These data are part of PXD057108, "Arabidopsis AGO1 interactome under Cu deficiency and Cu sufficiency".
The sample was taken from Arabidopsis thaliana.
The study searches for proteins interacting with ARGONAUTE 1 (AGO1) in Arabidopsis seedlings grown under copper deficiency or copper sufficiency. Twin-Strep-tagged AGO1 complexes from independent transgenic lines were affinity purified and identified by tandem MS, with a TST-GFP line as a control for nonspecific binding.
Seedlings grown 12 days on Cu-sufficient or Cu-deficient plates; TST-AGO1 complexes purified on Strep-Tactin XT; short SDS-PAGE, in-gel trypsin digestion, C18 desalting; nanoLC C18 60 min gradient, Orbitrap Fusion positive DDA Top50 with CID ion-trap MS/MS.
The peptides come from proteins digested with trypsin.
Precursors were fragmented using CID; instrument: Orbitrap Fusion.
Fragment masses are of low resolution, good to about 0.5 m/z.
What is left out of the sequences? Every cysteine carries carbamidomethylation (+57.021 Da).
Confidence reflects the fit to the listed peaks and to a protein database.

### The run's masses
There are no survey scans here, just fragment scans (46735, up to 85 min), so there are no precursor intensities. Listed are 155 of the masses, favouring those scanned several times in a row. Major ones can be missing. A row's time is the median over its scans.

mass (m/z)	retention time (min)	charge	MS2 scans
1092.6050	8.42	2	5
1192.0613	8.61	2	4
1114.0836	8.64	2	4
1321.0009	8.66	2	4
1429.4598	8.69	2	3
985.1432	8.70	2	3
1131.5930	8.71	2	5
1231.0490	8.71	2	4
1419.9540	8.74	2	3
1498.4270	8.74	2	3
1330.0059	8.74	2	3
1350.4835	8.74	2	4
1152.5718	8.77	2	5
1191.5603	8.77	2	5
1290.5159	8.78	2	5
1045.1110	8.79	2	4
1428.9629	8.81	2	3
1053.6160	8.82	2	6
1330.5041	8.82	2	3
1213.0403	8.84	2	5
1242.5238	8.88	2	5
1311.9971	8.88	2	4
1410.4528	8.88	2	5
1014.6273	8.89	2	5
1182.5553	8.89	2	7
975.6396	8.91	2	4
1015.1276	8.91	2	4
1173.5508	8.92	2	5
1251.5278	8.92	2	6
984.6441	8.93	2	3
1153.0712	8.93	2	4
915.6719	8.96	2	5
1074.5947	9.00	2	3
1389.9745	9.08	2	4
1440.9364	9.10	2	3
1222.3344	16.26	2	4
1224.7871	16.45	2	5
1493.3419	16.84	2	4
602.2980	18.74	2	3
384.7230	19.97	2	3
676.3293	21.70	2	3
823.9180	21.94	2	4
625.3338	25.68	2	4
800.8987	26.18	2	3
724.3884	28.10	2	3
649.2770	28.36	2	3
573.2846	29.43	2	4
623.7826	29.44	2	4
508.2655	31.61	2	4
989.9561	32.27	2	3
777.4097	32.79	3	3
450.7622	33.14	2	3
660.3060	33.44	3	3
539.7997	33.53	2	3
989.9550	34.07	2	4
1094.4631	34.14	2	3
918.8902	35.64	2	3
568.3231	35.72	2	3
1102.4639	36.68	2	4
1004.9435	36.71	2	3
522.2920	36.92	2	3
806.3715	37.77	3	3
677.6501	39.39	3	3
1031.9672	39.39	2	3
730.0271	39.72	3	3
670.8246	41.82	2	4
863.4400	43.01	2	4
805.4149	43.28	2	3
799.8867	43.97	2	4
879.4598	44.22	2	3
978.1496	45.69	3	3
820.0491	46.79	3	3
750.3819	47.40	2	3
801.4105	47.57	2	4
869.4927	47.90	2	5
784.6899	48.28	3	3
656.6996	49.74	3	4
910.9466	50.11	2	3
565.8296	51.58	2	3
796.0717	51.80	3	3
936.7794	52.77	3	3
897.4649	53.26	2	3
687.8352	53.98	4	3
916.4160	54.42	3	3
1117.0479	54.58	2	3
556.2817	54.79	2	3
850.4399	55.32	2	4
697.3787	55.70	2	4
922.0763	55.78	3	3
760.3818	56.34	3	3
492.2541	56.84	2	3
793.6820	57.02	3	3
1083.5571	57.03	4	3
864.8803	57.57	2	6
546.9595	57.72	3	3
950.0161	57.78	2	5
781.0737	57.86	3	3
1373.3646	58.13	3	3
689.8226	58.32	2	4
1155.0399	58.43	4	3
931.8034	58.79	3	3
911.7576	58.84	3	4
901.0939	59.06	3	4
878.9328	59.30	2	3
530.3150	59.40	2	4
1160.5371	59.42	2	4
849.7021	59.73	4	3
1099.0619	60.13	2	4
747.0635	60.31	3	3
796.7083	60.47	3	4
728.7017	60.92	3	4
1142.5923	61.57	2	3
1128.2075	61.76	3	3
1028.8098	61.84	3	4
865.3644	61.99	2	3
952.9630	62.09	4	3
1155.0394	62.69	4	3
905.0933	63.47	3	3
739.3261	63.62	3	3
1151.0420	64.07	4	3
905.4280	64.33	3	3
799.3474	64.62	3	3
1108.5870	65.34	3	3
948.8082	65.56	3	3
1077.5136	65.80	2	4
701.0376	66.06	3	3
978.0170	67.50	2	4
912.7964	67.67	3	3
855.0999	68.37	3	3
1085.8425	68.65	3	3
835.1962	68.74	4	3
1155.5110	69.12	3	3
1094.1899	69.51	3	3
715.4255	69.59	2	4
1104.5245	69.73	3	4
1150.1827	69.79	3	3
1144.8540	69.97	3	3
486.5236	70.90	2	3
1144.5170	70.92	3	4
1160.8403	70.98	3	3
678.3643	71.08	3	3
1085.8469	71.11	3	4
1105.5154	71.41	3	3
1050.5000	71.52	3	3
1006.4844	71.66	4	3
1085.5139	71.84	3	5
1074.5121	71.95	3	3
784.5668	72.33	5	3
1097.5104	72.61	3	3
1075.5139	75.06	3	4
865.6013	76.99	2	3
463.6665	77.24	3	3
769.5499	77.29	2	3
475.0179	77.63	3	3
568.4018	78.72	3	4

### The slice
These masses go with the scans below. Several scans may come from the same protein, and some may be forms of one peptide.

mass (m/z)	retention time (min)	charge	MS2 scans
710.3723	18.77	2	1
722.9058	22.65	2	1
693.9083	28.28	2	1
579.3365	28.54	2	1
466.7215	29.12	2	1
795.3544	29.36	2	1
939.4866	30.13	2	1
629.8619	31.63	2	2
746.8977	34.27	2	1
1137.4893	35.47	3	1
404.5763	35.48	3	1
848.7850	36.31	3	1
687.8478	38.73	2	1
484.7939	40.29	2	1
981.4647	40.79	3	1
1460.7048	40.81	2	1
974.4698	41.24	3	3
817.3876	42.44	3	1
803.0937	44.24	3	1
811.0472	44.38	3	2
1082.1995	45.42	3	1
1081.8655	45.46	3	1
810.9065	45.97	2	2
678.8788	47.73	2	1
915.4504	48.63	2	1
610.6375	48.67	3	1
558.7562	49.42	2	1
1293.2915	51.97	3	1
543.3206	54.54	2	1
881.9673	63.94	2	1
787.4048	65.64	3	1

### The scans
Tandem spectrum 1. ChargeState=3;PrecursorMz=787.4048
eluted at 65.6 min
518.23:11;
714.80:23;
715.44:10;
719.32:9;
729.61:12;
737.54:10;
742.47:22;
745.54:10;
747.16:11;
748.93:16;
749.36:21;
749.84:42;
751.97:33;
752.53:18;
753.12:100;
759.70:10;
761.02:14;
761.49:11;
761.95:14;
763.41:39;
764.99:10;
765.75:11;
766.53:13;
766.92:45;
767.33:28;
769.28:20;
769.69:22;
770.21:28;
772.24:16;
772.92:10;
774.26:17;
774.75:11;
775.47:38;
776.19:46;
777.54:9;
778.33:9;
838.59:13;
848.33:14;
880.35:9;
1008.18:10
Possible peptides:
1. FAKEFLDLIDAADATGHADIAR - 0.60
Peak annotations:
518.23:11 (?);
714.80:23 (?);
715.44:10 (?);
719.32:9 (?);
729.61:12 (?);
737.54:10 (?);
742.47:22 (?);
745.54:10 (?);
747.16:11 (?);
748.93:16 (?);
749.36:21 (?);
749.84:42 (?);
751.97:33 (b14-H2O++);
752.53:18 (?);
753.12:100 (?);
759.70:10 (?);
761.02:14 (b14++);
761.49:11 (?);
761.95:14 (?);
763.41:39 (?);
764.99:10 (?);
765.75:11 (?);
766.53:13 (?);
766.92:45 (?);
767.33:28 (?);
769.28:20 (?);
769.69:22 (?);
770.21:28 (?);
772.24:16 (?);
772.92:10 (?);
774.26:17 (?);
774.75:11 (?);
775.47:38 (?);
776.19:46 (?);
777.54:9 (?);
778.33:9 (?);
838.59:13 (?);
848.33:14 (?);
880.35:9 (?);
1008.18:10 (?)

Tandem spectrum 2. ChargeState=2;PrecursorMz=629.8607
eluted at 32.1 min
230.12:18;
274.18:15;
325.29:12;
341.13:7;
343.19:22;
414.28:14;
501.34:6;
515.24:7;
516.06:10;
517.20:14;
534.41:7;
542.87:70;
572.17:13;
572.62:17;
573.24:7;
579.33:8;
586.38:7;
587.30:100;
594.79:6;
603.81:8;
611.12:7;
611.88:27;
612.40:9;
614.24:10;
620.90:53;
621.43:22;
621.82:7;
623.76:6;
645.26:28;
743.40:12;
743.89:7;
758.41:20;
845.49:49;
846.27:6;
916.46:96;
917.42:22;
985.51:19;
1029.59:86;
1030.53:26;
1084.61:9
Possible peptides:
1. TKIASLQNEVR - 0.99
Peak annotations:
230.12:18 (b2);
274.18:15 (y2);
325.29:12 (b3-H2O);
341.13:7 (?);
343.19:22 (b3);
414.28:14 (b4);
501.34:6 (b5);
515.24:7 (y9++);
516.06:10 (?);
517.20:14 (y4);
534.41:7 (?);
542.87:70 (b10++);
572.17:13 (?);
572.62:17 (?);
573.24:7 (?);
579.33:8 (y10++);
586.38:7 (a6);
587.30:100 (?);
594.79:6 (?);
603.81:8 (?);
611.12:7 (?);
611.88:27 (?);
612.40:9 (?);
614.24:10 (b6);
620.90:53 (prec-H2O++);
621.43:22 (?);
621.82:7 (?);
623.76:6 (?);
645.26:28 (y5);
743.40:12 (?);
743.89:7 (?);
758.41:20 (y6);
845.49:49 (y7);
846.27:6 (?);
916.46:96 (y8);
917.42:22 (y8 isotope);
985.51:19 (b9);
1029.59:86 (y9);
1030.53:26 (y9 isotope);
1084.61:9 (b10)

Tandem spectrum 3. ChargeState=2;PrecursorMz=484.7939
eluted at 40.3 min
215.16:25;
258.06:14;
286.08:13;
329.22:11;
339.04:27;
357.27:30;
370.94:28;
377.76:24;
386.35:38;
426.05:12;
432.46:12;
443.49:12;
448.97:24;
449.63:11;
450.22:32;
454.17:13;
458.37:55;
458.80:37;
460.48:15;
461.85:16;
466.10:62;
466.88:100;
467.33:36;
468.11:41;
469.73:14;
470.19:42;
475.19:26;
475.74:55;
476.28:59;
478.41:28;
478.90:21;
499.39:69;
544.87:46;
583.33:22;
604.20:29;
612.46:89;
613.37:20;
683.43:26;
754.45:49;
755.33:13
Possible peptides:
1. VDAAIIPAAK - 0.99
Peak annotations:
215.16:25 (b2);
258.06:14 (?);
286.08:13 (b3);
329.22:11 (a4);
339.04:27 (?);
357.27:30 (b4);
370.94:28 (?);
377.76:24 (y8++);
386.35:38 (y4);
426.05:12 (?);
432.46:12 (?);
443.49:12 (?);
448.97:24 (?);
449.63:11 (?);
450.22:32 (?);
454.17:13 (?);
458.37:55 (?);
458.80:37 (?);
460.48:15 (?);
461.85:16 (?);
466.10:62 (?);
466.88:100 (?);
467.33:36 (?);
468.11:41 (?);
469.73:14 (?);
470.19:42 (b5);
475.19:26 (?);
475.74:55 (prec-H2O++);
476.28:59 (?);
478.41:28 (?);
478.90:21 (?);
499.39:69 (y5);
544.87:46 (?);
583.33:22 (b6);
604.20:29 (?);
612.46:89 (y6);
613.37:20 (y6 isotope);
683.43:26 (y7);
754.45:49 (y8);
755.33:13 (y8 isotope)

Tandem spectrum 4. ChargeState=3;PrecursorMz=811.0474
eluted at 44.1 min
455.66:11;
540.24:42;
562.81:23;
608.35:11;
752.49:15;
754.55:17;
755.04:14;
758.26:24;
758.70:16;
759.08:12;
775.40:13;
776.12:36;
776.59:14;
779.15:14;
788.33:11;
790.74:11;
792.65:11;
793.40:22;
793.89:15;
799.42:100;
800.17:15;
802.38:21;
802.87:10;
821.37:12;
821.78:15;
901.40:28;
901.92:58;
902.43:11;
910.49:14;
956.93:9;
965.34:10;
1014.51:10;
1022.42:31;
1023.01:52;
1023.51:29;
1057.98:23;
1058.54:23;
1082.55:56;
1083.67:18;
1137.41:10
Possible peptides:
1. GTGTANQCPTIDGGSETFSFKAGK - 0.90
Peak annotations:
455.66:11 (?);
540.24:42 (?);
562.81:23 (?);
608.35:11 (y12++);
752.49:15 (?);
754.55:17 (?);
755.04:14 (?);
758.26:24 (?);
758.70:16 (y22+++);
759.08:12 (?);
775.40:13 (?);
776.12:36 (?);
776.59:14 (?);
779.15:14 (?);
788.33:11 (?);
790.74:11 (?);
792.65:11 (?);
793.40:22 (?);
793.89:15 (?);
799.42:100 (?);
800.17:15 (?);
802.38:21 (?);
802.87:10 (?);
821.37:12 (?);
821.78:15 (y16++);
901.40:28 (?);
901.92:58 (y17++);
902.43:11 (?);
910.49:14 (?);
956.93:9 (?);
965.34:10 (y18++);
1014.51:10 (y9);
1022.42:31 (y19++);
1023.01:52 (?);
1023.51:29 (?);
1057.98:23 (y20++);
1058.54:23 (?);
1082.55:56 (?);
1083.67:18 (?);
1137.41:10 (y22++)

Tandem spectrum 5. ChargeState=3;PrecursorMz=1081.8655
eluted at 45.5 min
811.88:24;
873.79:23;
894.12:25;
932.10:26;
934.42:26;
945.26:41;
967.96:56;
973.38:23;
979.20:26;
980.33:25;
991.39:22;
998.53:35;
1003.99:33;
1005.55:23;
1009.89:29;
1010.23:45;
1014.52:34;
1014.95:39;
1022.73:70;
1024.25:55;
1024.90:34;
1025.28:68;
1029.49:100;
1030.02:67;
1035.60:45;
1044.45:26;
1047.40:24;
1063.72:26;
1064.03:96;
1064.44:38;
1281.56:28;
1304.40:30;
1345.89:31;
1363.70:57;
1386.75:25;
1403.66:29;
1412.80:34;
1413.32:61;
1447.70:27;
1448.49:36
Possible peptides:
1. ESPAAVQTSSDVKVAENGSVAKPVTGDVVANGC - 0.60
Peak annotations:
811.88:24 (?);
873.79:23 (?);
894.12:25 (?);
932.10:26 (?);
934.42:26 (?);
945.26:41 (?);
967.96:56 (?);
973.38:23 (y10-H2O);
979.20:26 (b20++);
980.33:25 (?);
991.39:22 (y10);
998.53:35 (?);
1003.99:33 (?);
1005.55:23 (b21-H2O++);
1009.89:29 (?);
1010.23:45 (y31+++);
1014.52:34 (?);
1014.95:39 (b21++);
1022.73:70 (b32+++);
1024.25:55 (?);
1024.90:34 (?);
1025.28:68 (?);
1029.49:100 (?);
1030.02:67 (?);
1035.60:45 (?);
1044.45:26 (?);
1047.40:24 (?);
1063.72:26 (?);
1064.03:96 (?);
1064.44:38 (?);
1281.56:28 (y26++);
1304.40:30 (b27-H2O++);
1345.89:31 (?);
1363.70:57 (?);
1386.75:25 (y14);
1403.66:29 (b29-NH3++ or b29-H2O++);
1412.80:34 (?);
1413.32:61 (?);
1447.70:27 (b30++);
1448.49:36 (?)

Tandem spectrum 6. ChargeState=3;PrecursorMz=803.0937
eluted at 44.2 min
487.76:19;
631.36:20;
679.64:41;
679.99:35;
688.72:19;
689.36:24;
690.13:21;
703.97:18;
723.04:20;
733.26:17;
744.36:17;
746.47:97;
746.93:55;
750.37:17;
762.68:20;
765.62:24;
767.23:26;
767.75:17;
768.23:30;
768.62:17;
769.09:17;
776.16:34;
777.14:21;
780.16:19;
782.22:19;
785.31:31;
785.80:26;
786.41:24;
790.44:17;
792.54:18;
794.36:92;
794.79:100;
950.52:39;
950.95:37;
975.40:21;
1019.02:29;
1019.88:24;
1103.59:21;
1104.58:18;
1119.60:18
Possible peptides:
1. AVAEHGELALITVEGSQAAKQER - 0.90
Peak annotations:
487.76:19 (?);
631.36:20 (y5);
679.64:41 (?);
679.99:35 (y19+++);
688.72:19 (?);
689.36:24 (?);
690.13:21 (?);
703.97:18 (?);
723.04:20 (y20+++);
733.26:17 (?);
744.36:17 (?);
746.47:97 (?);
746.93:55 (?);
750.37:17 (?);
762.68:20 (?);
765.62:24 (y14++);
767.23:26 (?);
767.75:17 (?);
768.23:30 (?);
768.62:17 (?);
769.09:17 (?);
776.16:34 (?);
777.14:21 (?);
780.16:19 (?);
782.22:19 (?);
785.31:31 (?);
785.80:26 (?);
786.41:24 (?);
790.44:17 (?);
792.54:18 (?);
794.36:92 (?);
794.79:100 (?);
950.52:39 (y18++);
950.95:37 (?);
975.40:21 (?);
1019.02:29 (y19++);
1019.88:24 (?);
1103.59:21 (y10);
1104.58:18 (?);
1119.60:18 (?)

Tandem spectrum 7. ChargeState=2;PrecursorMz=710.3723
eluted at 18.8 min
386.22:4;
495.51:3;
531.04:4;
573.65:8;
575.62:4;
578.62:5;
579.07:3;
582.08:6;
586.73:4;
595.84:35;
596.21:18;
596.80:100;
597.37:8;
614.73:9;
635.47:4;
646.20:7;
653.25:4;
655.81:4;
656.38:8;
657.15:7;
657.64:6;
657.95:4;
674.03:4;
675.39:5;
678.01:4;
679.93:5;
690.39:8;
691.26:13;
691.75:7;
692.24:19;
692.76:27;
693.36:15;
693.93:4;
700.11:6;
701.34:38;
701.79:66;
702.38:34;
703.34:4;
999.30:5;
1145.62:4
Possible peptides:
1. QVSEEKVTDEKK - 0.90
Peak annotations:
386.22:4 (?);
495.51:3 (?);
531.04:4 (?);
573.65:8 (b5);
575.62:4 (?);
578.62:5 (?);
579.07:3 (?);
582.08:6 (?);
586.73:4 (?);
595.84:35 (?);
596.21:18 (?);
596.80:100 (?);
597.37:8 (?);
614.73:9 (?);
635.47:4 (?);
646.20:7 (?);
653.25:4 (?);
655.81:4 (?);
656.38:8 (?);
657.15:7 (?);
657.64:6 (?);
657.95:4 (?);
674.03:4 (?);
675.39:5 (?);
678.01:4 (?);
679.93:5 (?);
690.39:8 (?);
691.26:13 (?);
691.75:7 (?);
692.24:19 (?);
692.76:27 (?);
693.36:15 (?);
693.93:4 (?);
700.11:6 (?);
701.34:38 (?);
701.79:66 (prec-H2O++);
702.38:34 (?);
703.34:4 (?);
999.30:5 (?);
1145.62:4 (?)

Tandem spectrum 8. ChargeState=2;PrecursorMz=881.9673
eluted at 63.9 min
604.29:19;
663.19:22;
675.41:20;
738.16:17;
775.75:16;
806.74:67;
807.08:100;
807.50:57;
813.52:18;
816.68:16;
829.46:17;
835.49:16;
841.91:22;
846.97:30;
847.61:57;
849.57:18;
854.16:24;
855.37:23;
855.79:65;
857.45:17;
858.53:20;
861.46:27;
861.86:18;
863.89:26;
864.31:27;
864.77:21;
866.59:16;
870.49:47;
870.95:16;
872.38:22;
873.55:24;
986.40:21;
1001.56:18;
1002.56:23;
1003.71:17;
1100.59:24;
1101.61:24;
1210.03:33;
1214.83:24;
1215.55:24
Possible peptides:
1. SSDPYIVLNVADQTLK - 0.90
Peak annotations:
604.29:19 (y5);
663.19:22 (b6);
675.41:20 (y6);
738.16:17 (?);
775.75:16 (?);
806.74:67 (?);
807.08:100 (?);
807.50:57 (?);
813.52:18 (?);
816.68:16 (?);
829.46:17 (?);
835.49:16 (?);
841.91:22 (?);
846.97:30 (?);
847.61:57 (?);
849.57:18 (?);
854.16:24 (?);
855.37:23 (?);
855.79:65 (?);
857.45:17 (b8-H2O);
858.53:20 (?);
861.46:27 (?);
861.86:18 (?);
863.89:26 (?);
864.31:27 (?);
864.77:21 (?);
866.59:16 (?);
870.49:47 (?);
870.95:16 (?);
872.38:22 (?);
873.55:24 (?);
986.40:21 (?);
1001.56:18 (y9);
1002.56:23 (?);
1003.71:17 (?);
1100.59:24 (y10);
1101.61:24 (?);
1210.03:33 (?);
1214.83:24 (?);
1215.55:24 (?)

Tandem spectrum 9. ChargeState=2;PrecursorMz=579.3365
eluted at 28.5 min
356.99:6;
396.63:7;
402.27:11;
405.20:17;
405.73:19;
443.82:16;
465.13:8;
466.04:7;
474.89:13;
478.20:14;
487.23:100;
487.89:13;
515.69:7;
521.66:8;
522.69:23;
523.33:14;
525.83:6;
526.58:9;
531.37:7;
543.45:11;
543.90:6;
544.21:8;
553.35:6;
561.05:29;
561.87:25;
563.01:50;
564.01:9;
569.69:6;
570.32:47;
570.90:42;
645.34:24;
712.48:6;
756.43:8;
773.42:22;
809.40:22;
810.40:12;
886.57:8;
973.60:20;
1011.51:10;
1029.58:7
Possible peptides:
1. IASLQNEVRK - 0.99
Peak annotations:
356.99:6 (?);
396.63:7 (?);
402.27:11 (y3);
405.20:17 (?);
405.73:19 (?);
443.82:16 (y7++);
465.13:8 (?);
466.04:7 (?);
474.89:13 (?);
478.20:14 (?);
487.23:100 (y8++);
487.89:13 (?);
515.69:7 (?);
521.66:8 (?);
522.69:23 (y9++);
523.33:14 (?);
525.83:6 (?);
526.58:9 (?);
531.37:7 (y4);
543.45:11 (?);
543.90:6 (?);
544.21:8 (?);
553.35:6 (?);
561.05:29 (?);
561.87:25 (?);
563.01:50 (?);
564.01:9 (?);
569.69:6 (?);
570.32:47 (prec-H2O++);
570.90:42 (?);
645.34:24 (y5);
712.48:6 (?);
756.43:8 (?);
773.42:22 (y6);
809.40:22 (?);
810.40:12 (?);
886.57:8 (y7);
973.60:20 (y8);
1011.51:10 (b9);
1029.58:7 (?)

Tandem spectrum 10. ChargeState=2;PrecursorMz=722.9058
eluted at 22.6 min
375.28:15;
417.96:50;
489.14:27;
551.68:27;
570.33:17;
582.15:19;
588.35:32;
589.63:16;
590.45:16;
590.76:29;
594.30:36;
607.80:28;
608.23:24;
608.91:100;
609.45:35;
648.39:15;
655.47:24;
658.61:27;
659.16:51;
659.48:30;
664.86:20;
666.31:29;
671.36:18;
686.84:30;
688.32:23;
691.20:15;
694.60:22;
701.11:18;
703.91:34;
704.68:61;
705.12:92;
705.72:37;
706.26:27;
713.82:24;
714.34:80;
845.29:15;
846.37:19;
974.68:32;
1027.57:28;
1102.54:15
Possible peptides:
1. TLQKEVEKAPSSK - 0.90
Peak annotations:
375.28:15 (?);
417.96:50 (y4);
489.14:27 (y5);
551.68:27 (y10++);
570.33:17 (?);
582.15:19 (b5-H2O);
588.35:32 (?);
589.63:16 (?);
590.45:16 (?);
590.76:29 (?);
594.30:36 (?);
607.80:28 (?);
608.23:24 (?);
608.91:100 (?);
609.45:35 (?);
648.39:15 (?);
655.47:24 (?);
658.61:27 (?);
659.16:51 (?);
659.48:30 (?);
664.86:20 (?);
666.31:29 (?);
671.36:18 (?);
686.84:30 (?);
688.32:23 (?);
691.20:15 (?);
694.60:22 (?);
701.11:18 (?);
703.91:34 (?);
704.68:61 (?);
705.12:92 (?);
705.72:37 (?);
706.26:27 (?);
713.82:24 (?);
714.34:80 (prec-H2O++);
845.29:15 (y8);
846.37:19 (?);
974.68:32 (y9);
1027.57:28 (b9);
1102.54:15 (y10)

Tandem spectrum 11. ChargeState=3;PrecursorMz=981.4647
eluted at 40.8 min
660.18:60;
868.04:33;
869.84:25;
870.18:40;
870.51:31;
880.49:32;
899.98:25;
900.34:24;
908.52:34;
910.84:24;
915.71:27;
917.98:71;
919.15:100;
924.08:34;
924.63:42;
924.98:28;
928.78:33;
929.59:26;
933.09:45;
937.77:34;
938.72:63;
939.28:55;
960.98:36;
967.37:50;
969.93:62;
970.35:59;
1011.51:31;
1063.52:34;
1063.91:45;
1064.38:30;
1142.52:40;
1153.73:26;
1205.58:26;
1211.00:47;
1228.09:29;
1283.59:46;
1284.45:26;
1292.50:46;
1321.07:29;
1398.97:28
Possible peptides: unknown

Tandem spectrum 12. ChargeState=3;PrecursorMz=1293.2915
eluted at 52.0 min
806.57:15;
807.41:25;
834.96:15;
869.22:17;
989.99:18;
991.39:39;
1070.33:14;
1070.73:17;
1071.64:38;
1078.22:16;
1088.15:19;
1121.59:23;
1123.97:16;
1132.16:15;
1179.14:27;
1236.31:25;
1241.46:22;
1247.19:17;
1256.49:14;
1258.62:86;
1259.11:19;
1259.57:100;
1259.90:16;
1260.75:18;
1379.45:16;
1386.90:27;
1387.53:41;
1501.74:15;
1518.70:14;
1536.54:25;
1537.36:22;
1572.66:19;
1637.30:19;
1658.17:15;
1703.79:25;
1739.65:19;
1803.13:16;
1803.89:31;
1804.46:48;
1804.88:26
Possible peptides:
1. GSNGSAPVKPTNQATLNTSSNLYGMGAPGGGLAAGYQ(deam)DPR - 0.15
2. GSN(deam)GSAPVKPTNQATLNTSSNLYGMGAPGGGLAAGYQDPR - 0.15
The fragments leave the site open.
Peak annotations (top candidate):
806.57:15 (?);
807.41:25 (y7);
834.96:15 (?);
869.22:17 (?);
989.99:18 (?);
991.39:39 (y9);
1070.33:14 (?);
1070.73:17 (b22++ or y22++);
1071.64:38 (?);
1078.22:16 (?);
1088.15:19 (?);
1121.59:23 (?);
1123.97:16 (?);
1132.16:15 (?);
1179.14:27 (?);
1236.31:25 (?);
1241.46:22 (y13-H2O);
1247.19:17 (?);
1256.49:14 (?);
1258.62:86 (?);
1259.11:19 (?);
1259.57:100 (y13);
1259.90:16 (?);
1260.75:18 (?);
1379.45:16 (?);
1386.90:27 (b29++);
1387.53:41 (y15);
1501.74:15 (?);
1518.70:14 (y16);
1536.54:25 (b33++);
1537.36:22 (?);
1572.66:19 (?);
1637.30:19 (?);
1658.17:15 (?);
1703.79:25 (?);
1739.65:19 (?);
1803.13:16 (?);
1803.89:31 (b38++);
1804.46:48 (?);
1804.88:26 (?)

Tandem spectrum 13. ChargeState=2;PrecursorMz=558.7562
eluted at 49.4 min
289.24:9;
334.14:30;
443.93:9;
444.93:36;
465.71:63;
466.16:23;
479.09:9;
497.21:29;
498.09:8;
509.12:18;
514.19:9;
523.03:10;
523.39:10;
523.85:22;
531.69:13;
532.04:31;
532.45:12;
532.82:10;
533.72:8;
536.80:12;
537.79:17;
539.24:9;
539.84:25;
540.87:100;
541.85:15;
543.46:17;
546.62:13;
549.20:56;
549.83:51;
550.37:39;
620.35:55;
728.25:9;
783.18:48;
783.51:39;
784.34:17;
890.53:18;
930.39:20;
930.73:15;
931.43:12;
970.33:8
Possible peptides:
1. DAFYACLEK - 0.99
Peak annotations:
289.24:9 (?);
334.14:30 (b3);
443.93:9 (?);
444.93:36 (?);
465.71:63 (y7++);
466.16:23 (?);
479.09:9 (b4-H2O);
497.21:29 (b4);
498.09:8 (b4 isotope);
509.12:18 (?);
514.19:9 (?);
523.03:10 (?);
523.39:10 (?);
523.85:22 (?);
531.69:13 (?);
532.04:31 (?);
532.45:12 (?);
532.82:10 (?);
533.72:8 (?);
536.80:12 (?);
537.79:17 (?);
539.24:9 (?);
539.84:25 (?);
540.87:100 (?);
541.85:15 (?);
543.46:17 (?);
546.62:13 (?);
549.20:56 (y4);
549.83:51 (prec-H2O++);
550.37:39 (?);
620.35:55 (y5);
728.25:9 (b6);
783.18:48 (y6);
783.51:39 (?);
784.34:17 (?);
890.53:18 (?);
930.39:20 (y7);
930.73:15 (?);
931.43:12 (?);
970.33:8 (b8)

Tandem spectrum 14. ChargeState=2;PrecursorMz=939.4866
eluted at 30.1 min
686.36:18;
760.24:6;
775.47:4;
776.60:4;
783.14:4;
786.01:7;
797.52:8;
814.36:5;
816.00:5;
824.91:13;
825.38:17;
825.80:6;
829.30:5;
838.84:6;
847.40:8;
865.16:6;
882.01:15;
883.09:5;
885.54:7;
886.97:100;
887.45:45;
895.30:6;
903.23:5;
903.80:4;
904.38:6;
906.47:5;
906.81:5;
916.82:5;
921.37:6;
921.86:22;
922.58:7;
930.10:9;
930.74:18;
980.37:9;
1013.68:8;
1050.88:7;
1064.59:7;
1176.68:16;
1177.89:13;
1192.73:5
Possible peptides:
1. LAEGESDYKAKPTEAIR - 0.99
Peak annotations:
686.36:18 (y6);
760.24:6 (?);
775.47:4 (?);
776.60:4 (?);
783.14:4 (?);
786.01:7 (?);
797.52:8 (y7-NH3);
814.36:5 (?);
816.00:5 (?);
824.91:13 (?);
825.38:17 (?);
825.80:6 (?);
829.30:5 (?);
838.84:6 (?);
847.40:8 (?);
865.16:6 (?);
882.01:15 (?);
883.09:5 (?);
885.54:7 (y8);
886.97:100 (?);
887.45:45 (?);
895.30:6 (?);
903.23:5 (?);
903.80:4 (?);
904.38:6 (?);
906.47:5 (?);
906.81:5 (?);
916.82:5 (?);
921.37:6 (?);
921.86:22 (?);
922.58:7 (?);
930.10:9 (?);
930.74:18 (prec-H2O++);
980.37:9 (?);
1013.68:8 (y9);
1050.88:7 (?);
1064.59:7 (b10);
1176.68:16 (y10);
1177.89:13 (?);
1192.73:5 (b11)

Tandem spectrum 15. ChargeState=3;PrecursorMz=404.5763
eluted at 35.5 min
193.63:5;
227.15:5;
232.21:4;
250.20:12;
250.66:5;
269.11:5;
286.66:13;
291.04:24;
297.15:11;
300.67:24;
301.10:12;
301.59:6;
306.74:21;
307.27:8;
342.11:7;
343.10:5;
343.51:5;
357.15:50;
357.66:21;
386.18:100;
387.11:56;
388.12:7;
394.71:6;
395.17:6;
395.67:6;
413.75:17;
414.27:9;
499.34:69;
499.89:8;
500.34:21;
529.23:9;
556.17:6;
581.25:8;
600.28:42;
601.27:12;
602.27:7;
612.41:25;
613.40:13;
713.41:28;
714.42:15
Relative to scan 3, the neutral mass is about 243.13 Da heavier. The peaks in common include scan 3's y4, y5 and y6. Moved by the same mass: scan 3's b3 to 529.23 (b5 here), b4 to 600.28 (b6 here), b5 to 713.41 (b7 here).
Possible peptides:
1. SRVDAAIIPAAK - 0.90
Peak annotations:
193.63:5 (y4++);
227.15:5 (b2-NH3);
232.21:4 (?);
250.20:12 (y5++);
250.66:5 (?);
269.11:5 (?);
286.66:13 (?);
291.04:24 (?);
297.15:11 (?);
300.67:24 (b6++);
301.10:12 (?);
301.59:6 (?);
306.74:21 (y6++);
307.27:8 (?);
342.11:7 (?);
343.10:5 (?);
343.51:5 (?);
357.15:50 (b7++);
357.66:21 (?);
386.18:100 (y4);
387.11:56 (?);
388.12:7 (?);
394.71:6 (?);
395.17:6 (?);
395.67:6 (?);
413.75:17 (b8++);
414.27:9 (?);
499.34:69 (y5);
499.89:8 (?);
500.34:21 (?);
529.23:9 (b5);
556.17:6 (?);
581.25:8 (?);
600.28:42 (b6);
601.27:12 (b6 isotope);
602.27:7 (?);
612.41:25 (y6);
613.40:13 (y6 isotope);
713.41:28 (b7);
714.42:15 (b7 isotope)

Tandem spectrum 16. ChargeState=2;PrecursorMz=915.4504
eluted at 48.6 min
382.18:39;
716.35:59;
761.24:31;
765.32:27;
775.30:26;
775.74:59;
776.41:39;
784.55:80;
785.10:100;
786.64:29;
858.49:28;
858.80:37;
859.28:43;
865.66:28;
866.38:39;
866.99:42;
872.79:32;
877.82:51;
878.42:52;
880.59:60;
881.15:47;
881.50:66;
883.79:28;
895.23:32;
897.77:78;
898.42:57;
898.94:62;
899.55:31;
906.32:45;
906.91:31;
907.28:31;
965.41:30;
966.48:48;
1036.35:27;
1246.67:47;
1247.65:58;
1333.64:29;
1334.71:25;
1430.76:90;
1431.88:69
Possible peptides:
1. FDHPSPLASGGIFQNSR - 0.99
Peak annotations:
382.18:39 (b3-H2O);
716.35:59 (?);
761.24:31 (?);
765.32:27 (?);
775.30:26 (y15-H2O++);
775.74:59 (?);
776.41:39 (b7-H2O);
784.55:80 (y15++);
785.10:100 (?);
786.64:29 (?);
858.49:28 (?);
858.80:37 (?);
859.28:43 (?);
865.66:28 (b8);
866.38:39 (?);
866.99:42 (?);
872.79:32 (?);
877.82:51 (?);
878.42:52 (y8);
880.59:60 (?);
881.15:47 (?);
881.50:66 (?);
883.79:28 (?);
895.23:32 (?);
897.77:78 (?);
898.42:57 (?);
898.94:62 (?);
899.55:31 (?);
906.32:45 (prec-H2O++);
906.91:31 (?);
907.28:31 (?);
965.41:30 (y9);
966.48:48 (?);
1036.35:27 (y10);
1246.67:47 (y12);
1247.65:58 (?);
1333.64:29 (y13);
1334.71:25 (y13 isotope);
1430.76:90 (y14);
1431.88:69 (y14 isotope)

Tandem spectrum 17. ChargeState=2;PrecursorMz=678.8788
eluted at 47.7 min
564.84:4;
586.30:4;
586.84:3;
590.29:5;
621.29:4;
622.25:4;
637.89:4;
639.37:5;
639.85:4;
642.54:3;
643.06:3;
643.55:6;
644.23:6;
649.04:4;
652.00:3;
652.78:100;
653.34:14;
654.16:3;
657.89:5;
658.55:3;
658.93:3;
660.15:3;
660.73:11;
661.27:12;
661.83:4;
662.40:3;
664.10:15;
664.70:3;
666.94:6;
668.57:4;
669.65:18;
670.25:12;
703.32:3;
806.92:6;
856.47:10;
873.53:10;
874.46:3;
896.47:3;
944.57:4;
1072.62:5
Possible peptides:
1. GQVQAGLIENLSK - 0.99
Peak annotations:
564.84:4 (?);
586.30:4 (?);
586.84:3 (?);
590.29:5 (y5);
621.29:4 (?);
622.25:4 (?);
637.89:4 (?);
639.37:5 (?);
639.85:4 (?);
642.54:3 (?);
643.06:3 (?);
643.55:6 (?);
644.23:6 (?);
649.04:4 (?);
652.00:3 (?);
652.78:100 (?);
653.34:14 (?);
654.16:3 (?);
657.89:5 (?);
658.55:3 (?);
658.93:3 (?);
660.15:3 (?);
660.73:11 (?);
661.27:12 (?);
661.83:4 (?);
662.40:3 (?);
664.10:15 (?);
664.70:3 (?);
666.94:6 (?);
668.57:4 (?);
669.65:18 (prec-H2O++);
670.25:12 (?);
703.32:3 (y6);
806.92:6 (?);
856.47:10 (y8-NH3);
873.53:10 (y8);
874.46:3 (y8 isotope);
896.47:3 (b9);
944.57:4 (y9);
1072.62:5 (y10)

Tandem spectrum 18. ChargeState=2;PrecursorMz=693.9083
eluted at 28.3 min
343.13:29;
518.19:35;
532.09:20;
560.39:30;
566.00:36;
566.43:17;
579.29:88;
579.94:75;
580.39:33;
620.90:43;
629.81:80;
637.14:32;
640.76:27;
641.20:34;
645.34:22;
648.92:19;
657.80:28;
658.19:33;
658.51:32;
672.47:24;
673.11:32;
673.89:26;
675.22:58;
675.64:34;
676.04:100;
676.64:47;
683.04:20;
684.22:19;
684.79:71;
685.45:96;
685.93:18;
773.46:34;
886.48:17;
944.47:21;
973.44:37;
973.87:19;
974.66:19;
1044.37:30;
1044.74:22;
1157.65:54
Against scan 2, the neutral mass is about 128.10 Da heavier. The peaks in common include scan 2's b3. Shifted by that mass: scan 2's y4 to 645.34 (y5 here), y5 to 773.46 (y6 here), y6 to 886.48 (y7 here), y7 to 973.44 (y8 here), y8 to 1044.37 (y9 here).
Possible peptides:
1. TKIASLQNEVRK - 0.99
Peak annotations:
343.13:29 (b3);
518.19:35 (?);
532.09:20 (?);
560.39:30 (?);
566.00:36 (?);
566.43:17 (?);
579.29:88 (y10++);
579.94:75 (?);
580.39:33 (?);
620.90:43 (b11++);
629.81:80 (?);
637.14:32 (?);
640.76:27 (?);
641.20:34 (?);
645.34:22 (y5);
648.92:19 (?);
657.80:28 (?);
658.19:33 (?);
658.51:32 (?);
672.47:24 (?);
673.11:32 (?);
673.89:26 (?);
675.22:58 (?);
675.64:34 (?);
676.04:100 (?);
676.64:47 (?);
683.04:20 (?);
684.22:19 (?);
684.79:71 (prec-H2O++);
685.45:96 (?);
685.93:18 (?);
773.46:34 (y6);
886.48:17 (y7);
944.47:21 (?);
973.44:37 (y8);
973.87:19 (?);
974.66:19 (?);
1044.37:30 (y9);
1044.74:22 (?);
1157.65:54 (y10)

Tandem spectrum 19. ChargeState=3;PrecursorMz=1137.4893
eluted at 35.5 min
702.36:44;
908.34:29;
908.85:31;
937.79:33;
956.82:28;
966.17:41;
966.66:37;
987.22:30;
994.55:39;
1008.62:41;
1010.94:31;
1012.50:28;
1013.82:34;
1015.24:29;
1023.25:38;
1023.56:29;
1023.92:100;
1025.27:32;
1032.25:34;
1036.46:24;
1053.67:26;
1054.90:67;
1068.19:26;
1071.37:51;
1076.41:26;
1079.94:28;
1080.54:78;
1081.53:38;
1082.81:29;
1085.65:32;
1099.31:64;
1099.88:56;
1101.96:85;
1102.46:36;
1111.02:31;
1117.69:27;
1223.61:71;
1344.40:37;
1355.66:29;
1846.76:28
Possible peptides:
1. SERSEIGVTDDNNNNNDTSSSSFSGSSSSSSVR - 0.60
Peak annotations:
702.36:44 (b6);
908.34:29 (?);
908.85:31 (?);
937.79:33 (b17++);
956.82:28 (?);
966.17:41 (?);
966.66:37 (?);
987.22:30 (?);
994.55:39 (?);
1008.62:41 (?);
1010.94:31 (?);
1012.50:28 (?);
1013.82:34 (?);
1015.24:29 (?);
1023.25:38 (?);
1023.56:29 (?);
1023.92:100 (?);
1025.27:32 (?);
1032.25:34 (b19++);
1036.46:24 (?);
1053.67:26 (?);
1054.90:67 (y21++);
1068.19:26 (?);
1071.37:51 (?);
1076.41:26 (?);
1079.94:28 (?);
1080.54:78 (?);
1081.53:38 (?);
1082.81:29 (?);
1085.65:32 (?);
1099.31:64 (?);
1099.88:56 (?);
1101.96:85 (?);
1102.46:36 (?);
1111.02:31 (?);
1117.69:27 (?);
1223.61:71 (?);
1344.40:37 (?);
1355.66:29 (?);
1846.76:28 (?)

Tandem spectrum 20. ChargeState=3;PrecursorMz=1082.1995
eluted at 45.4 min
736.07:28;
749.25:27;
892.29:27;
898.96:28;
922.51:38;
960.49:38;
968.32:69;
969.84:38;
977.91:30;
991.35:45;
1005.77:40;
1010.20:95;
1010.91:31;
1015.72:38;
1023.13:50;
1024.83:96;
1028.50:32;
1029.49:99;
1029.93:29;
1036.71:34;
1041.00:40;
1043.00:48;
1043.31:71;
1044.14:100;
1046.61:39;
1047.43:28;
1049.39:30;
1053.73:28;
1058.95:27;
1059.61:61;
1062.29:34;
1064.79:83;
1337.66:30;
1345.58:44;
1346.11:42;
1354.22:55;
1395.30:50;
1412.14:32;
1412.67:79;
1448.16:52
Possible peptides:
1. ESPAAVQTSSDVKVAEN(deam)GSVAKPVTGDVVANGC - 0.50
2. ESPAAVQTSSDVKVAENGSVAKPVTGDVVANGC as its M+1 isotope - 0.20
3. ESPAAVQ(deam)TSSDVKVAENGSVAKPVTGDVVANGC - 0.10
Peak annotations (top candidate):
736.07:28 (b15++);
749.25:27 (?);
892.29:27 (y9);
898.96:28 (?);
922.51:38 (?);
960.49:38 (?);
968.32:69 (?);
969.84:38 (?);
977.91:30 (y30+++);
991.35:45 (y10);
1005.77:40 (?);
1010.20:95 (?);
1010.91:31 (?);
1015.72:38 (?);
1023.13:50 (b32+++);
1024.83:96 (?);
1028.50:32 (?);
1029.49:99 (?);
1029.93:29 (?);
1036.71:34 (?);
1041.00:40 (?);
1043.00:48 (?);
1043.31:71 (?);
1044.14:100 (?);
1046.61:39 (?);
1047.43:28 (?);
1049.39:30 (?);
1053.73:28 (?);
1058.95:27 (?);
1059.61:61 (?);
1062.29:34 (?);
1064.79:83 (?);
1337.66:30 (?);
1345.58:44 (y27++);
1346.11:42 (?);
1354.22:55 (?);
1395.30:50 (y28++);
1412.14:32 (?);
1412.67:79 (b29++);
1448.16:52 (b30++)

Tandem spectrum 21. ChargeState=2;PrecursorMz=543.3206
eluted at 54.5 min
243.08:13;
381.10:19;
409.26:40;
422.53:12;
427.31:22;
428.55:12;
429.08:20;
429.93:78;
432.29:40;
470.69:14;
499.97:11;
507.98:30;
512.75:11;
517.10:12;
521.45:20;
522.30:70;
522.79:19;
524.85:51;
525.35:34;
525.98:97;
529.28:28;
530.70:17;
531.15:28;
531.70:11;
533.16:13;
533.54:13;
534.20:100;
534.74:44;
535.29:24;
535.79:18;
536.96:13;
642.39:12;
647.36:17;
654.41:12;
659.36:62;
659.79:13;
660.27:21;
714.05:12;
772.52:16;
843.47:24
Possible peptides:
1. ELALLNGSLR - 0.90
Peak annotations:
243.08:13 (b2);
381.10:19 (?);
409.26:40 (b4-H2O);
422.53:12 (y8++);
427.31:22 (b4);
428.55:12 (?);
429.08:20 (?);
429.93:78 (?);
432.29:40 (y4);
470.69:14 (?);
499.97:11 (?);
507.98:30 (?);
512.75:11 (?);
517.10:12 (?);
521.45:20 (?);
522.30:70 (?);
522.79:19 (?);
524.85:51 (?);
525.35:34 (?);
525.98:97 (?);
529.28:28 (y5-NH3);
530.70:17 (?);
531.15:28 (?);
531.70:11 (?);
533.16:13 (?);
533.54:13 (?);
534.20:100 (prec-H2O++);
534.74:44 (?);
535.29:24 (?);
535.79:18 (?);
536.96:13 (?);
642.39:12 (y6-NH3);
647.36:17 (?);
654.41:12 (b6);
659.36:62 (y6);
659.79:13 (?);
660.27:21 (?);
714.05:12 (?);
772.52:16 (y7);
843.47:24 (y8)

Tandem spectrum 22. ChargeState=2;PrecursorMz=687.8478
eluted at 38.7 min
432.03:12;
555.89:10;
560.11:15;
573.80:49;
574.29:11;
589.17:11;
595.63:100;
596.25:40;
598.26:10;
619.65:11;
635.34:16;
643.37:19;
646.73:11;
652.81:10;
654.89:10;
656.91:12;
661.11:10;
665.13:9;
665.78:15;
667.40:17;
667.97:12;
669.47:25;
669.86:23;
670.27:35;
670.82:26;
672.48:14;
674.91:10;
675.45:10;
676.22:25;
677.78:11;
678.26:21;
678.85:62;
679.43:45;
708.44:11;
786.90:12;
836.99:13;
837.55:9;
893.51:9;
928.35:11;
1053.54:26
Possible peptides:
1. ALHCLLTMSNSK - 0.90
Peak annotations:
432.03:12 (?);
555.89:10 (?);
560.11:15 (?);
573.80:49 (?);
574.29:11 (?);
589.17:11 (?);
595.63:100 (?);
596.25:40 (y10++);
598.26:10 (?);
619.65:11 (?);
635.34:16 (?);
643.37:19 (?);
646.73:11 (?);
652.81:10 (?);
654.89:10 (?);
656.91:12 (?);
661.11:10 (?);
665.13:9 (?);
665.78:15 (?);
667.40:17 (y6);
667.97:12 (?);
669.47:25 (?);
669.86:23 (?);
670.27:35 (?);
670.82:26 (?);
672.48:14 (?);
674.91:10 (?);
675.45:10 (?);
676.22:25 (?);
677.78:11 (?);
678.26:21 (?);
678.85:62 (prec-H2O++);
679.43:45 (?);
708.44:11 (b6);
786.90:12 (?);
836.99:13 (?);
837.55:9 (?);
893.51:9 (y8);
928.35:11 (?);
1053.54:26 (y9)

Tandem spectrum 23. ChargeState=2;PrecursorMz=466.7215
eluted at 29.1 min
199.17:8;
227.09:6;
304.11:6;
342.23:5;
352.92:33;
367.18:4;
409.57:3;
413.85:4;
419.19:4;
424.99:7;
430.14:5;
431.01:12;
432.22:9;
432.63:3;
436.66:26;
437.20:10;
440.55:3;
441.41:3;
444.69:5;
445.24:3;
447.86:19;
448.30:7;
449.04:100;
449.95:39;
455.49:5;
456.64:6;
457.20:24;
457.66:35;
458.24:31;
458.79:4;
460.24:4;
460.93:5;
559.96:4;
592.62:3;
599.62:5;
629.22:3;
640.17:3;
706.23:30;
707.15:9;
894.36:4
Possible peptides:
1. LLDDGDER - 0.98
Peak annotations:
199.17:8 (a2);
227.09:6 (b2);
304.11:6 (y2);
342.23:5 (b3);
352.92:33 (?);
367.18:4 (?);
409.57:3 (?);
413.85:4 (?);
419.19:4 (y3);
424.99:7 (?);
430.14:5 (?);
431.01:12 (?);
432.22:9 (?);
432.63:3 (?);
436.66:26 (?);
437.20:10 (?);
440.55:3 (?);
441.41:3 (?);
444.69:5 (?);
445.24:3 (?);
447.86:19 (?);
448.30:7 (?);
449.04:100 (?);
449.95:39 (?);
455.49:5 (?);
456.64:6 (?);
457.20:24 (b4);
457.66:35 (prec-H2O++);
458.24:31 (?);
458.79:4 (?);
460.24:4 (?);
460.93:5 (?);
559.96:4 (?);
592.62:3 (?);
599.62:5 (?);
629.22:3 (b6);
640.17:3 (?);
706.23:30 (y6);
707.15:9 (y6 isotope);
894.36:4 (?)

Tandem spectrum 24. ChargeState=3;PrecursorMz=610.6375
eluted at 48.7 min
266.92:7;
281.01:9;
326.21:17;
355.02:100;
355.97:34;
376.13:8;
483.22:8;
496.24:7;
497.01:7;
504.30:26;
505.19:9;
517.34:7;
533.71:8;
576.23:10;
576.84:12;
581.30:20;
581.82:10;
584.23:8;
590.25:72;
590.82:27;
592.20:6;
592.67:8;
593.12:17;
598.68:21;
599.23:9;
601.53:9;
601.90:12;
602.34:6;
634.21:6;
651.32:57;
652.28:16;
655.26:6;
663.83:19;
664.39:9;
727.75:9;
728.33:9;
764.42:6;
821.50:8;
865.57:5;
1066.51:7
Possible peptides:
1. FDHPSPLASGGIFQNSR - 0.99
Peak annotations:
266.92:7 (?);
281.01:9 (?);
326.21:17 (y5++);
355.02:100 (?);
355.97:34 (?);
376.13:8 (y3);
483.22:8 (y9++);
496.24:7 (b10-H2O++);
497.01:7 (?);
504.30:26 (y4);
505.19:9 (?);
517.34:7 (?);
533.71:8 (b11++);
576.23:10 (?);
576.84:12 (?);
581.30:20 (b12-H2O++);
581.82:10 (?);
584.23:8 (b5);
590.25:72 (b12++);
590.82:27 (?);
592.20:6 (?);
592.67:8 (?);
593.12:17 (?);
598.68:21 (?);
599.23:9 (?);
601.53:9 (?);
601.90:12 (?);
602.34:6 (?);
634.21:6 (y5-NH3);
651.32:57 (y5);
652.28:16 (y5 isotope);
655.26:6 (?);
663.83:19 (b13++);
664.39:9 (?);
727.75:9 (?);
728.33:9 (b14++);
764.42:6 (y6);
821.50:8 (y7);
865.57:5 (b8);
1066.51:7 (b11)

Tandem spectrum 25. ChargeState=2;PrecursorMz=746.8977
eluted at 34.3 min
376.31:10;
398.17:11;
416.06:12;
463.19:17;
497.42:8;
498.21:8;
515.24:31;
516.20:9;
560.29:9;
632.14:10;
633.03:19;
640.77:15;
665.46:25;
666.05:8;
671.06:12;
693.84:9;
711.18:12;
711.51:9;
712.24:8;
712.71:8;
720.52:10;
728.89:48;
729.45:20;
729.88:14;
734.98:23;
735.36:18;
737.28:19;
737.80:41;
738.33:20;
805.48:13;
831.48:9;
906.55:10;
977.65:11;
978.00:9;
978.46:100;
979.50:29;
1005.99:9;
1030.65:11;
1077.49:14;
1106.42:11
Possible peptides:
1. LVSSEATTQLSTQK - 0.99
Peak annotations:
376.31:10 (y3);
398.17:11 (?);
416.06:12 (?);
463.19:17 (y4);
497.42:8 (?);
498.21:8 (b5-H2O);
515.24:31 (?);
516.20:9 (?);
560.29:9 (?);
632.14:10 (?);
633.03:19 (?);
640.77:15 (y12++);
665.46:25 (?);
666.05:8 (?);
671.06:12 (?);
693.84:9 (?);
711.18:12 (?);
711.51:9 (?);
712.24:8 (?);
712.71:8 (?);
720.52:10 (?);
728.89:48 (?);
729.45:20 (?);
729.88:14 (?);
734.98:23 (?);
735.36:18 (?);
737.28:19 (?);
737.80:41 (prec-H2O++);
738.33:20 (?);
805.48:13 (y7);
831.48:9 (?);
906.55:10 (y8);
977.65:11 (y9);
978.00:9 (?);
978.46:100 (?);
979.50:29 (?);
1005.99:9 (?);
1030.65:11 (b10);
1077.49:14 (?);
1106.42:11 (y10)

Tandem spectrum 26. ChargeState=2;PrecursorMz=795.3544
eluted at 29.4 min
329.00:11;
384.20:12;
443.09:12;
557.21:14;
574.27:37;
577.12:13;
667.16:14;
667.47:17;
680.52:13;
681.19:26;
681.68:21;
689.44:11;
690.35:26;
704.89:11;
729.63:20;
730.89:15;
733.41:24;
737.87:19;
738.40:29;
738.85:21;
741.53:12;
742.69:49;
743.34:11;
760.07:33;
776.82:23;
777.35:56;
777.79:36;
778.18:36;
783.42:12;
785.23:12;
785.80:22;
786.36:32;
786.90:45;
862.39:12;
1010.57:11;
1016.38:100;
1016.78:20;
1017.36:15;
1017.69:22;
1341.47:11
Possible peptides:
1. LTNMNPGGDASNQDR - 0.90
Peak annotations:
329.00:11 (b3);
384.20:12 (?);
443.09:12 (b4-NH3);
557.21:14 (b5-NH3);
574.27:37 (b5);
577.12:13 (?);
667.16:14 (?);
667.47:17 (?);
680.52:13 (?);
681.19:26 (?);
681.68:21 (?);
689.44:11 (?);
690.35:26 (y6);
704.89:11 (?);
729.63:20 (?);
730.89:15 (?);
733.41:24 (?);
737.87:19 (?);
738.40:29 (?);
738.85:21 (y14++);
741.53:12 (?);
742.69:49 (?);
743.34:11 (?);
760.07:33 (?);
776.82:23 (?);
777.35:56 (?);
777.79:36 (?);
778.18:36 (?);
783.42:12 (?);
785.23:12 (b8);
785.80:22 (?);
786.36:32 (prec-H2O++);
786.90:45 (?);
862.39:12 (y8);
1010.57:11 (?);
1016.38:100 (y10);
1016.78:20 (?);
1017.36:15 (?);
1017.69:22 (?);
1341.47:11 (?)

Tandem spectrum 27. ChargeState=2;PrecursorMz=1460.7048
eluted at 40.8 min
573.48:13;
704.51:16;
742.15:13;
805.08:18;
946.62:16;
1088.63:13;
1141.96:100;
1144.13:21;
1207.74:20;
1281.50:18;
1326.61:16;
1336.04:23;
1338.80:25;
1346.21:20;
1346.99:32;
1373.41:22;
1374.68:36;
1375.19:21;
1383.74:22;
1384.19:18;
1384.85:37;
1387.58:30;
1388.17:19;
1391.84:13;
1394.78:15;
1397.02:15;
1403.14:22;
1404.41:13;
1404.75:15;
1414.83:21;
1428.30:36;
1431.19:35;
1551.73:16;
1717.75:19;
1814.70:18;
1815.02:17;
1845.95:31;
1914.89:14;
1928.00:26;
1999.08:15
Possible peptides:
1. GGSTGYDNAVALPAGGRGDEEELSKENVK - 0.90
Peak annotations:
573.48:13 (?);
704.51:16 (y6);
742.15:13 (?);
805.08:18 (b9-H2O);
946.62:16 (y8);
1088.63:13 (?);
1141.96:100 (y22++);
1144.13:21 (?);
1207.74:20 (?);
1281.50:18 (y24++ or b26++);
1326.61:16 (?);
1336.04:23 (?);
1338.80:25 (?);
1346.21:20 (?);
1346.99:32 (?);
1373.41:22 (?);
1374.68:36 (?);
1375.19:21 (?);
1383.74:22 (?);
1384.19:18 (?);
1384.85:37 (?);
1387.58:30 (b28++);
1388.17:19 (?);
1391.84:13 (?);
1394.78:15 (y27-H2O++);
1397.02:15 (?);
1403.14:22 (?);
1404.41:13 (?);
1404.75:15 (?);
1414.83:21 (?);
1428.30:36 (?);
1431.19:35 (?);
1551.73:16 (?);
1717.75:19 (y16);
1814.70:18 (y17);
1815.02:17 (?);
1845.95:31 (b20);
1914.89:14 (?);
1928.00:26 (y18);
1999.08:15 (y19)

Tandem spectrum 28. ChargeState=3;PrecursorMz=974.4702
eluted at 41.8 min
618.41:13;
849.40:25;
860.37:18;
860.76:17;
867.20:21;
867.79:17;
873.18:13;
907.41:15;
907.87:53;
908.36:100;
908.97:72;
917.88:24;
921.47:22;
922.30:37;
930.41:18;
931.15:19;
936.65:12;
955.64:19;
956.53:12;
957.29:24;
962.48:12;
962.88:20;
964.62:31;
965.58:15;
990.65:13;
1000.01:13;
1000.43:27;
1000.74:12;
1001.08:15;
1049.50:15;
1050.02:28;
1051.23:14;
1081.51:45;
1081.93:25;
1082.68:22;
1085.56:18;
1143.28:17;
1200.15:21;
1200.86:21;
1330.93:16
Possible peptides:
1. GGSTGYDNAVALPAGGRGDEEELSKENVK as its M+1 isotope - 0.30
2. GGSTGYDNAVALPAGGRGDEEELSKEN(deam)VK - 0.05
Peak annotations (top candidate):
618.41:13 (?);
849.40:25 (?);
860.37:18 (?);
860.76:17 (?);
867.20:21 (?);
867.79:17 (?);
873.18:13 (?);
907.41:15 (?);
907.87:53 (?);
908.36:100 (y17++);
908.97:72 (?);
917.88:24 (?);
921.47:22 (?);
922.30:37 (b10);
930.41:18 (?);
931.15:19 (?);
936.65:12 (?);
955.64:19 (?);
956.53:12 (?);
957.29:24 (?);
962.48:12 (?);
962.88:20 (?);
964.62:31 (y18++);
965.58:15 (?);
990.65:13 (?);
1000.01:13 (?);
1000.43:27 (y19++);
1000.74:12 (?);
1001.08:15 (?);
1049.50:15 (?);
1050.02:28 (y20++);
1051.23:14 (?);
1081.51:45 (?);
1081.93:25 (?);
1082.68:22 (?);
1085.56:18 (y21++);
1143.28:17 (?);
1200.15:21 (?);
1200.86:21 (?);
1330.93:16 (?)

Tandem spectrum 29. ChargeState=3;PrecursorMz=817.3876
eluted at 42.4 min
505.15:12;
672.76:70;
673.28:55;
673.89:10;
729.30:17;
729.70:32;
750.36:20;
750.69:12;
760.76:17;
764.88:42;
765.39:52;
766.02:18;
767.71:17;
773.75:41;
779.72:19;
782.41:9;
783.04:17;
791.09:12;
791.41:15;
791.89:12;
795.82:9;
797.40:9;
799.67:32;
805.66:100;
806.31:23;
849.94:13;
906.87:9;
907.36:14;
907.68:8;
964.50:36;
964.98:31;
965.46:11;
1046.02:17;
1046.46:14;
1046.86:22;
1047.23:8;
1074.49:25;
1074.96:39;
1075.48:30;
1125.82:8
Possible peptides:
1. GGSTGYDNAVALPAGGRGDEEELSK - 0.90
Peak annotations:
505.15:12 (b6-H2O);
672.76:70 (y13++);
673.28:55 (?);
673.89:10 (?);
729.30:17 (?);
729.70:32 (y14++);
750.36:20 (?);
750.69:12 (y22+++);
760.76:17 (?);
764.88:42 (y15++);
765.39:52 (?);
766.02:18 (?);
767.71:17 (?);
773.75:41 (?);
779.72:19 (y23+++);
782.41:9 (?);
783.04:17 (?);
791.09:12 (?);
791.41:15 (?);
791.89:12 (?);
795.82:9 (?);
797.40:9 (?);
799.67:32 (?);
805.66:100 (?);
806.31:23 (b9-NH3);
849.94:13 (y17++ or b19-H2O++);
906.87:9 (?);
907.36:14 (y18++);
907.68:8 (?);
964.50:36 (y19++);
964.98:31 (?);
965.46:11 (?);
1046.02:17 (y20++);
1046.46:14 (?);
1046.86:22 (?);
1047.23:8 (?);
1074.49:25 (?);
1074.96:39 (y21++);
1075.48:30 (?);
1125.82:8 (?)

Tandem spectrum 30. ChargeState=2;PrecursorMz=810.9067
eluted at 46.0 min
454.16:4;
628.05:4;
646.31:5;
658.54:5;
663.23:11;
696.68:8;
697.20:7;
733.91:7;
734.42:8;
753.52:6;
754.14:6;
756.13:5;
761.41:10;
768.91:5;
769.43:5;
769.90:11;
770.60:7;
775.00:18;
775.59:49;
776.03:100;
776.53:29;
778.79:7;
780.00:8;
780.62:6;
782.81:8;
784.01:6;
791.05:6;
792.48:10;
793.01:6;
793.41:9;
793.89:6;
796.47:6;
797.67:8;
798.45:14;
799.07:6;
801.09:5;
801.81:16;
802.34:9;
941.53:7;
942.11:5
Possible peptides:
1. SSLLATENAASCLQR - 0.60
Peak annotations:
454.16:4 (b5-H2O);
628.05:4 (?);
646.31:5 (y5-NH3);
658.54:5 (?);
663.23:11 (y5);
696.68:8 (?);
697.20:7 (?);
733.91:7 (?);
734.42:8 (y6);
753.52:6 (?);
754.14:6 (?);
756.13:5 (?);
761.41:10 (?);
768.91:5 (?);
769.43:5 (?);
769.90:11 (?);
770.60:7 (?);
775.00:18 (?);
775.59:49 (?);
776.03:100 (?);
776.53:29 (?);
778.79:7 (?);
780.00:8 (?);
780.62:6 (?);
782.81:8 (?);
784.01:6 (?);
791.05:6 (?);
792.48:10 (?);
793.01:6 (?);
793.41:9 (?);
793.89:6 (?);
796.47:6 (?);
797.67:8 (?);
798.45:14 (b8-H2O);
799.07:6 (?);
801.09:5 (?);
801.81:16 (prec-H2O++);
802.34:9 (?);
941.53:7 (b10-NH3);
942.11:5 (?)

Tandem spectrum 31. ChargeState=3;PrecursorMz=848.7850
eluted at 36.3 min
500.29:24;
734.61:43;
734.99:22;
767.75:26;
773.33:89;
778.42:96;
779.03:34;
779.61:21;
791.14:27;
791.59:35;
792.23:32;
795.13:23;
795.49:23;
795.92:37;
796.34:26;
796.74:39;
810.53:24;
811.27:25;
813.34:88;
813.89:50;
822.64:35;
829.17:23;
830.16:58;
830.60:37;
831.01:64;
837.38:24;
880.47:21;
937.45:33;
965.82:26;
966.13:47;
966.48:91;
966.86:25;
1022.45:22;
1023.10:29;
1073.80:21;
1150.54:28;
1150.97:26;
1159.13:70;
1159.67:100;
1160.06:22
Possible peptides:
1. ILGDTIGNGNVKPAASVKEESTTNK as its M+1 isotope - 0.90
Peak annotations:
500.29:24 (b5);
734.61:43 (?);
734.99:22 (?);
767.75:26 (?);
773.33:89 (y23+++);
778.42:96 (?);
779.03:34 (?);
779.61:21 (?);
791.14:27 (?);
791.59:35 (?);
792.23:32 (?);
795.13:23 (y15++);
795.49:23 (?);
795.92:37 (?);
796.34:26 (?);
796.74:39 (?);
810.53:24 (?);
811.27:25 (?);
813.34:88 (?);
813.89:50 (?);
822.64:35 (?);
829.17:23 (?);
830.16:58 (?);
830.60:37 (?);
831.01:64 (?);
837.38:24 (?);
880.47:21 (y17++);
937.45:33 (y18++);
965.82:26 (?);
966.13:47 (?);
966.48:91 (y19++);
966.86:25 (?);
1022.45:22 (y20++);
1023.10:29 (?);
1073.80:21 (?);
1150.54:28 (?);
1150.97:26 (?);
1159.13:70 (y23++);
1159.67:100 (?);
1160.06:22 (?)

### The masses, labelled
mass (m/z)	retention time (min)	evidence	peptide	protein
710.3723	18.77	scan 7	QVSEEKVTDEKK	ECT2
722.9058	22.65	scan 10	TLQKEVEKAPSSK	TWD40-2
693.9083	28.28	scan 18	TKIASLQNEVRK	ALATS
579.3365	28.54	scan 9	IASLQNEVRK	ALATS
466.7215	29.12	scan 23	LLDDGDER	Reticulon-like protein (A0A7G2FGZ8)
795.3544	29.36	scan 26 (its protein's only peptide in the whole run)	LTNMNPGGDASNQDR	Transmembrane protein (Q8GW90) (rests on one peptide)
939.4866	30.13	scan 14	LAEGESDYKAKPTEAIR	TWD40-2
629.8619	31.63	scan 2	TKIASLQNEVR	ALATS
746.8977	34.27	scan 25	LVSSEATTQLSTQK	T2E22.5
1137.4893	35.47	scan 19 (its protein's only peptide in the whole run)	SERSEIGVTDDNNNNNDTSSSSFSGSSSSSSVR (uncertain)	hypothetical protein (A0A178VND4), if the peptide is right (rests on one peptide)
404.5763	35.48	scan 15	SRVDAAIIPAAK	ALATS
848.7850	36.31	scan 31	ILGDTIGNGNVKPAASVKEESTTNK as its M+1 isotope	T2E22.5
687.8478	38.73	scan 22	ALHCLLTMSNSK	TWD40-2
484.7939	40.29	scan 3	VDAAIIPAAK	ALATS
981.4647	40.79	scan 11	unknown	-
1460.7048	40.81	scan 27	GGSTGYDNAVALPAGGRGDEEELSKENVK	PSBO2
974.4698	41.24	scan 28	GGSTGYDNAVALPAGGRGDEEELSKENVK as its M+1 isotope (only a guess)	PSBO2, if the peptide is right
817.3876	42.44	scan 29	GGSTGYDNAVALPAGGRGDEEELSK	PSBO2
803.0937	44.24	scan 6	AVAEHGELALITVEGSQAAKQER	TWD40-2
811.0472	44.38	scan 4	GTGTANQCPTIDGGSETFSFKAGK	PSBO2
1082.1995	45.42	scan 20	ESPAAVQTSSDVKVAEN(deam)GSVAKPVTGDVVANGC (only a guess)	ECT2, if the peptide is right
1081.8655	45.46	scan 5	ESPAAVQTSSDVKVAENGSVAKPVTGDVVANGC (uncertain)	ECT2, if the peptide is right
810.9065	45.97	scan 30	SSLLATENAASCLQR (uncertain)	F27B13.190, if the peptide is right
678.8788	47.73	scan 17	GQVQAGLIENLSK	F27B13.190
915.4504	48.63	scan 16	FDHPSPLASGGIFQNSR	At4g26480
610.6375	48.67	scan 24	FDHPSPLASGGIFQNSR	At4g26480
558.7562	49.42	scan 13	DAFYACLEK	Reticulon-like protein (A0A7G2FGZ8)
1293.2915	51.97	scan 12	GSNGSAPVKPTNQATLNTSSNLYGMGAPGGGLAAGYQ(deam)DPR (only a guess)	ECT2, if the peptide is right
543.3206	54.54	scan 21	ELALLNGSLR	At4g26480
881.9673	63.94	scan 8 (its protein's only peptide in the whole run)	SSDPYIVLNVADQTLK	CAR10 (rests on one peptide)
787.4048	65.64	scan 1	FAKEFLDLIDAADATGHADIAR (uncertain)	TWD40-2, if the peptide is right

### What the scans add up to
- Scans 2, 3, 9, 15 and 18: 5 peptides of Alanine--tRNA ligase (ALATS, P36428). These scans cover residues 836-847 and 853-864 of its 1003 residues.
- Scans 4, 27 and 29: 3 peptides of Oxygen-evolving enhancer protein 1-2, chloroplastic (PSBO2, Q9S841). These scans cover residues 106-129 and 247-275 of its 331 residues. Scan 28 may belong here too.
- Scans 6, 10, 14 and 22: 4 peptides of Transducin/WD40 repeat-like superfamily protein (TWD40-2, F4KIH8). These scans cover residues 67-83, 775-797, 965-976 and 1133-1145 of its 1377 residues. Scan 1 may belong here too.
- Scans 13 and 23: 2 peptides of Reticulon-like protein (AT9943_LOCUS22468, A0A7G2FGZ8). These scans cover residues 1014-1022 and 1074-1081 of its 1099 residues.
- Scans 16, 21 and 24: 2 peptides of KH domain-containing protein At4g26480 (At4g26480, Q0WLR1). These scans cover residues 106-122 and 274-283 of its 308 residues.
- Scans 25 and 31: 2 peptides of Uncharacterized protein T2E22.5 (T2E22.5, Q9C7B4). These scans cover residues 460-498 of its 674 residues.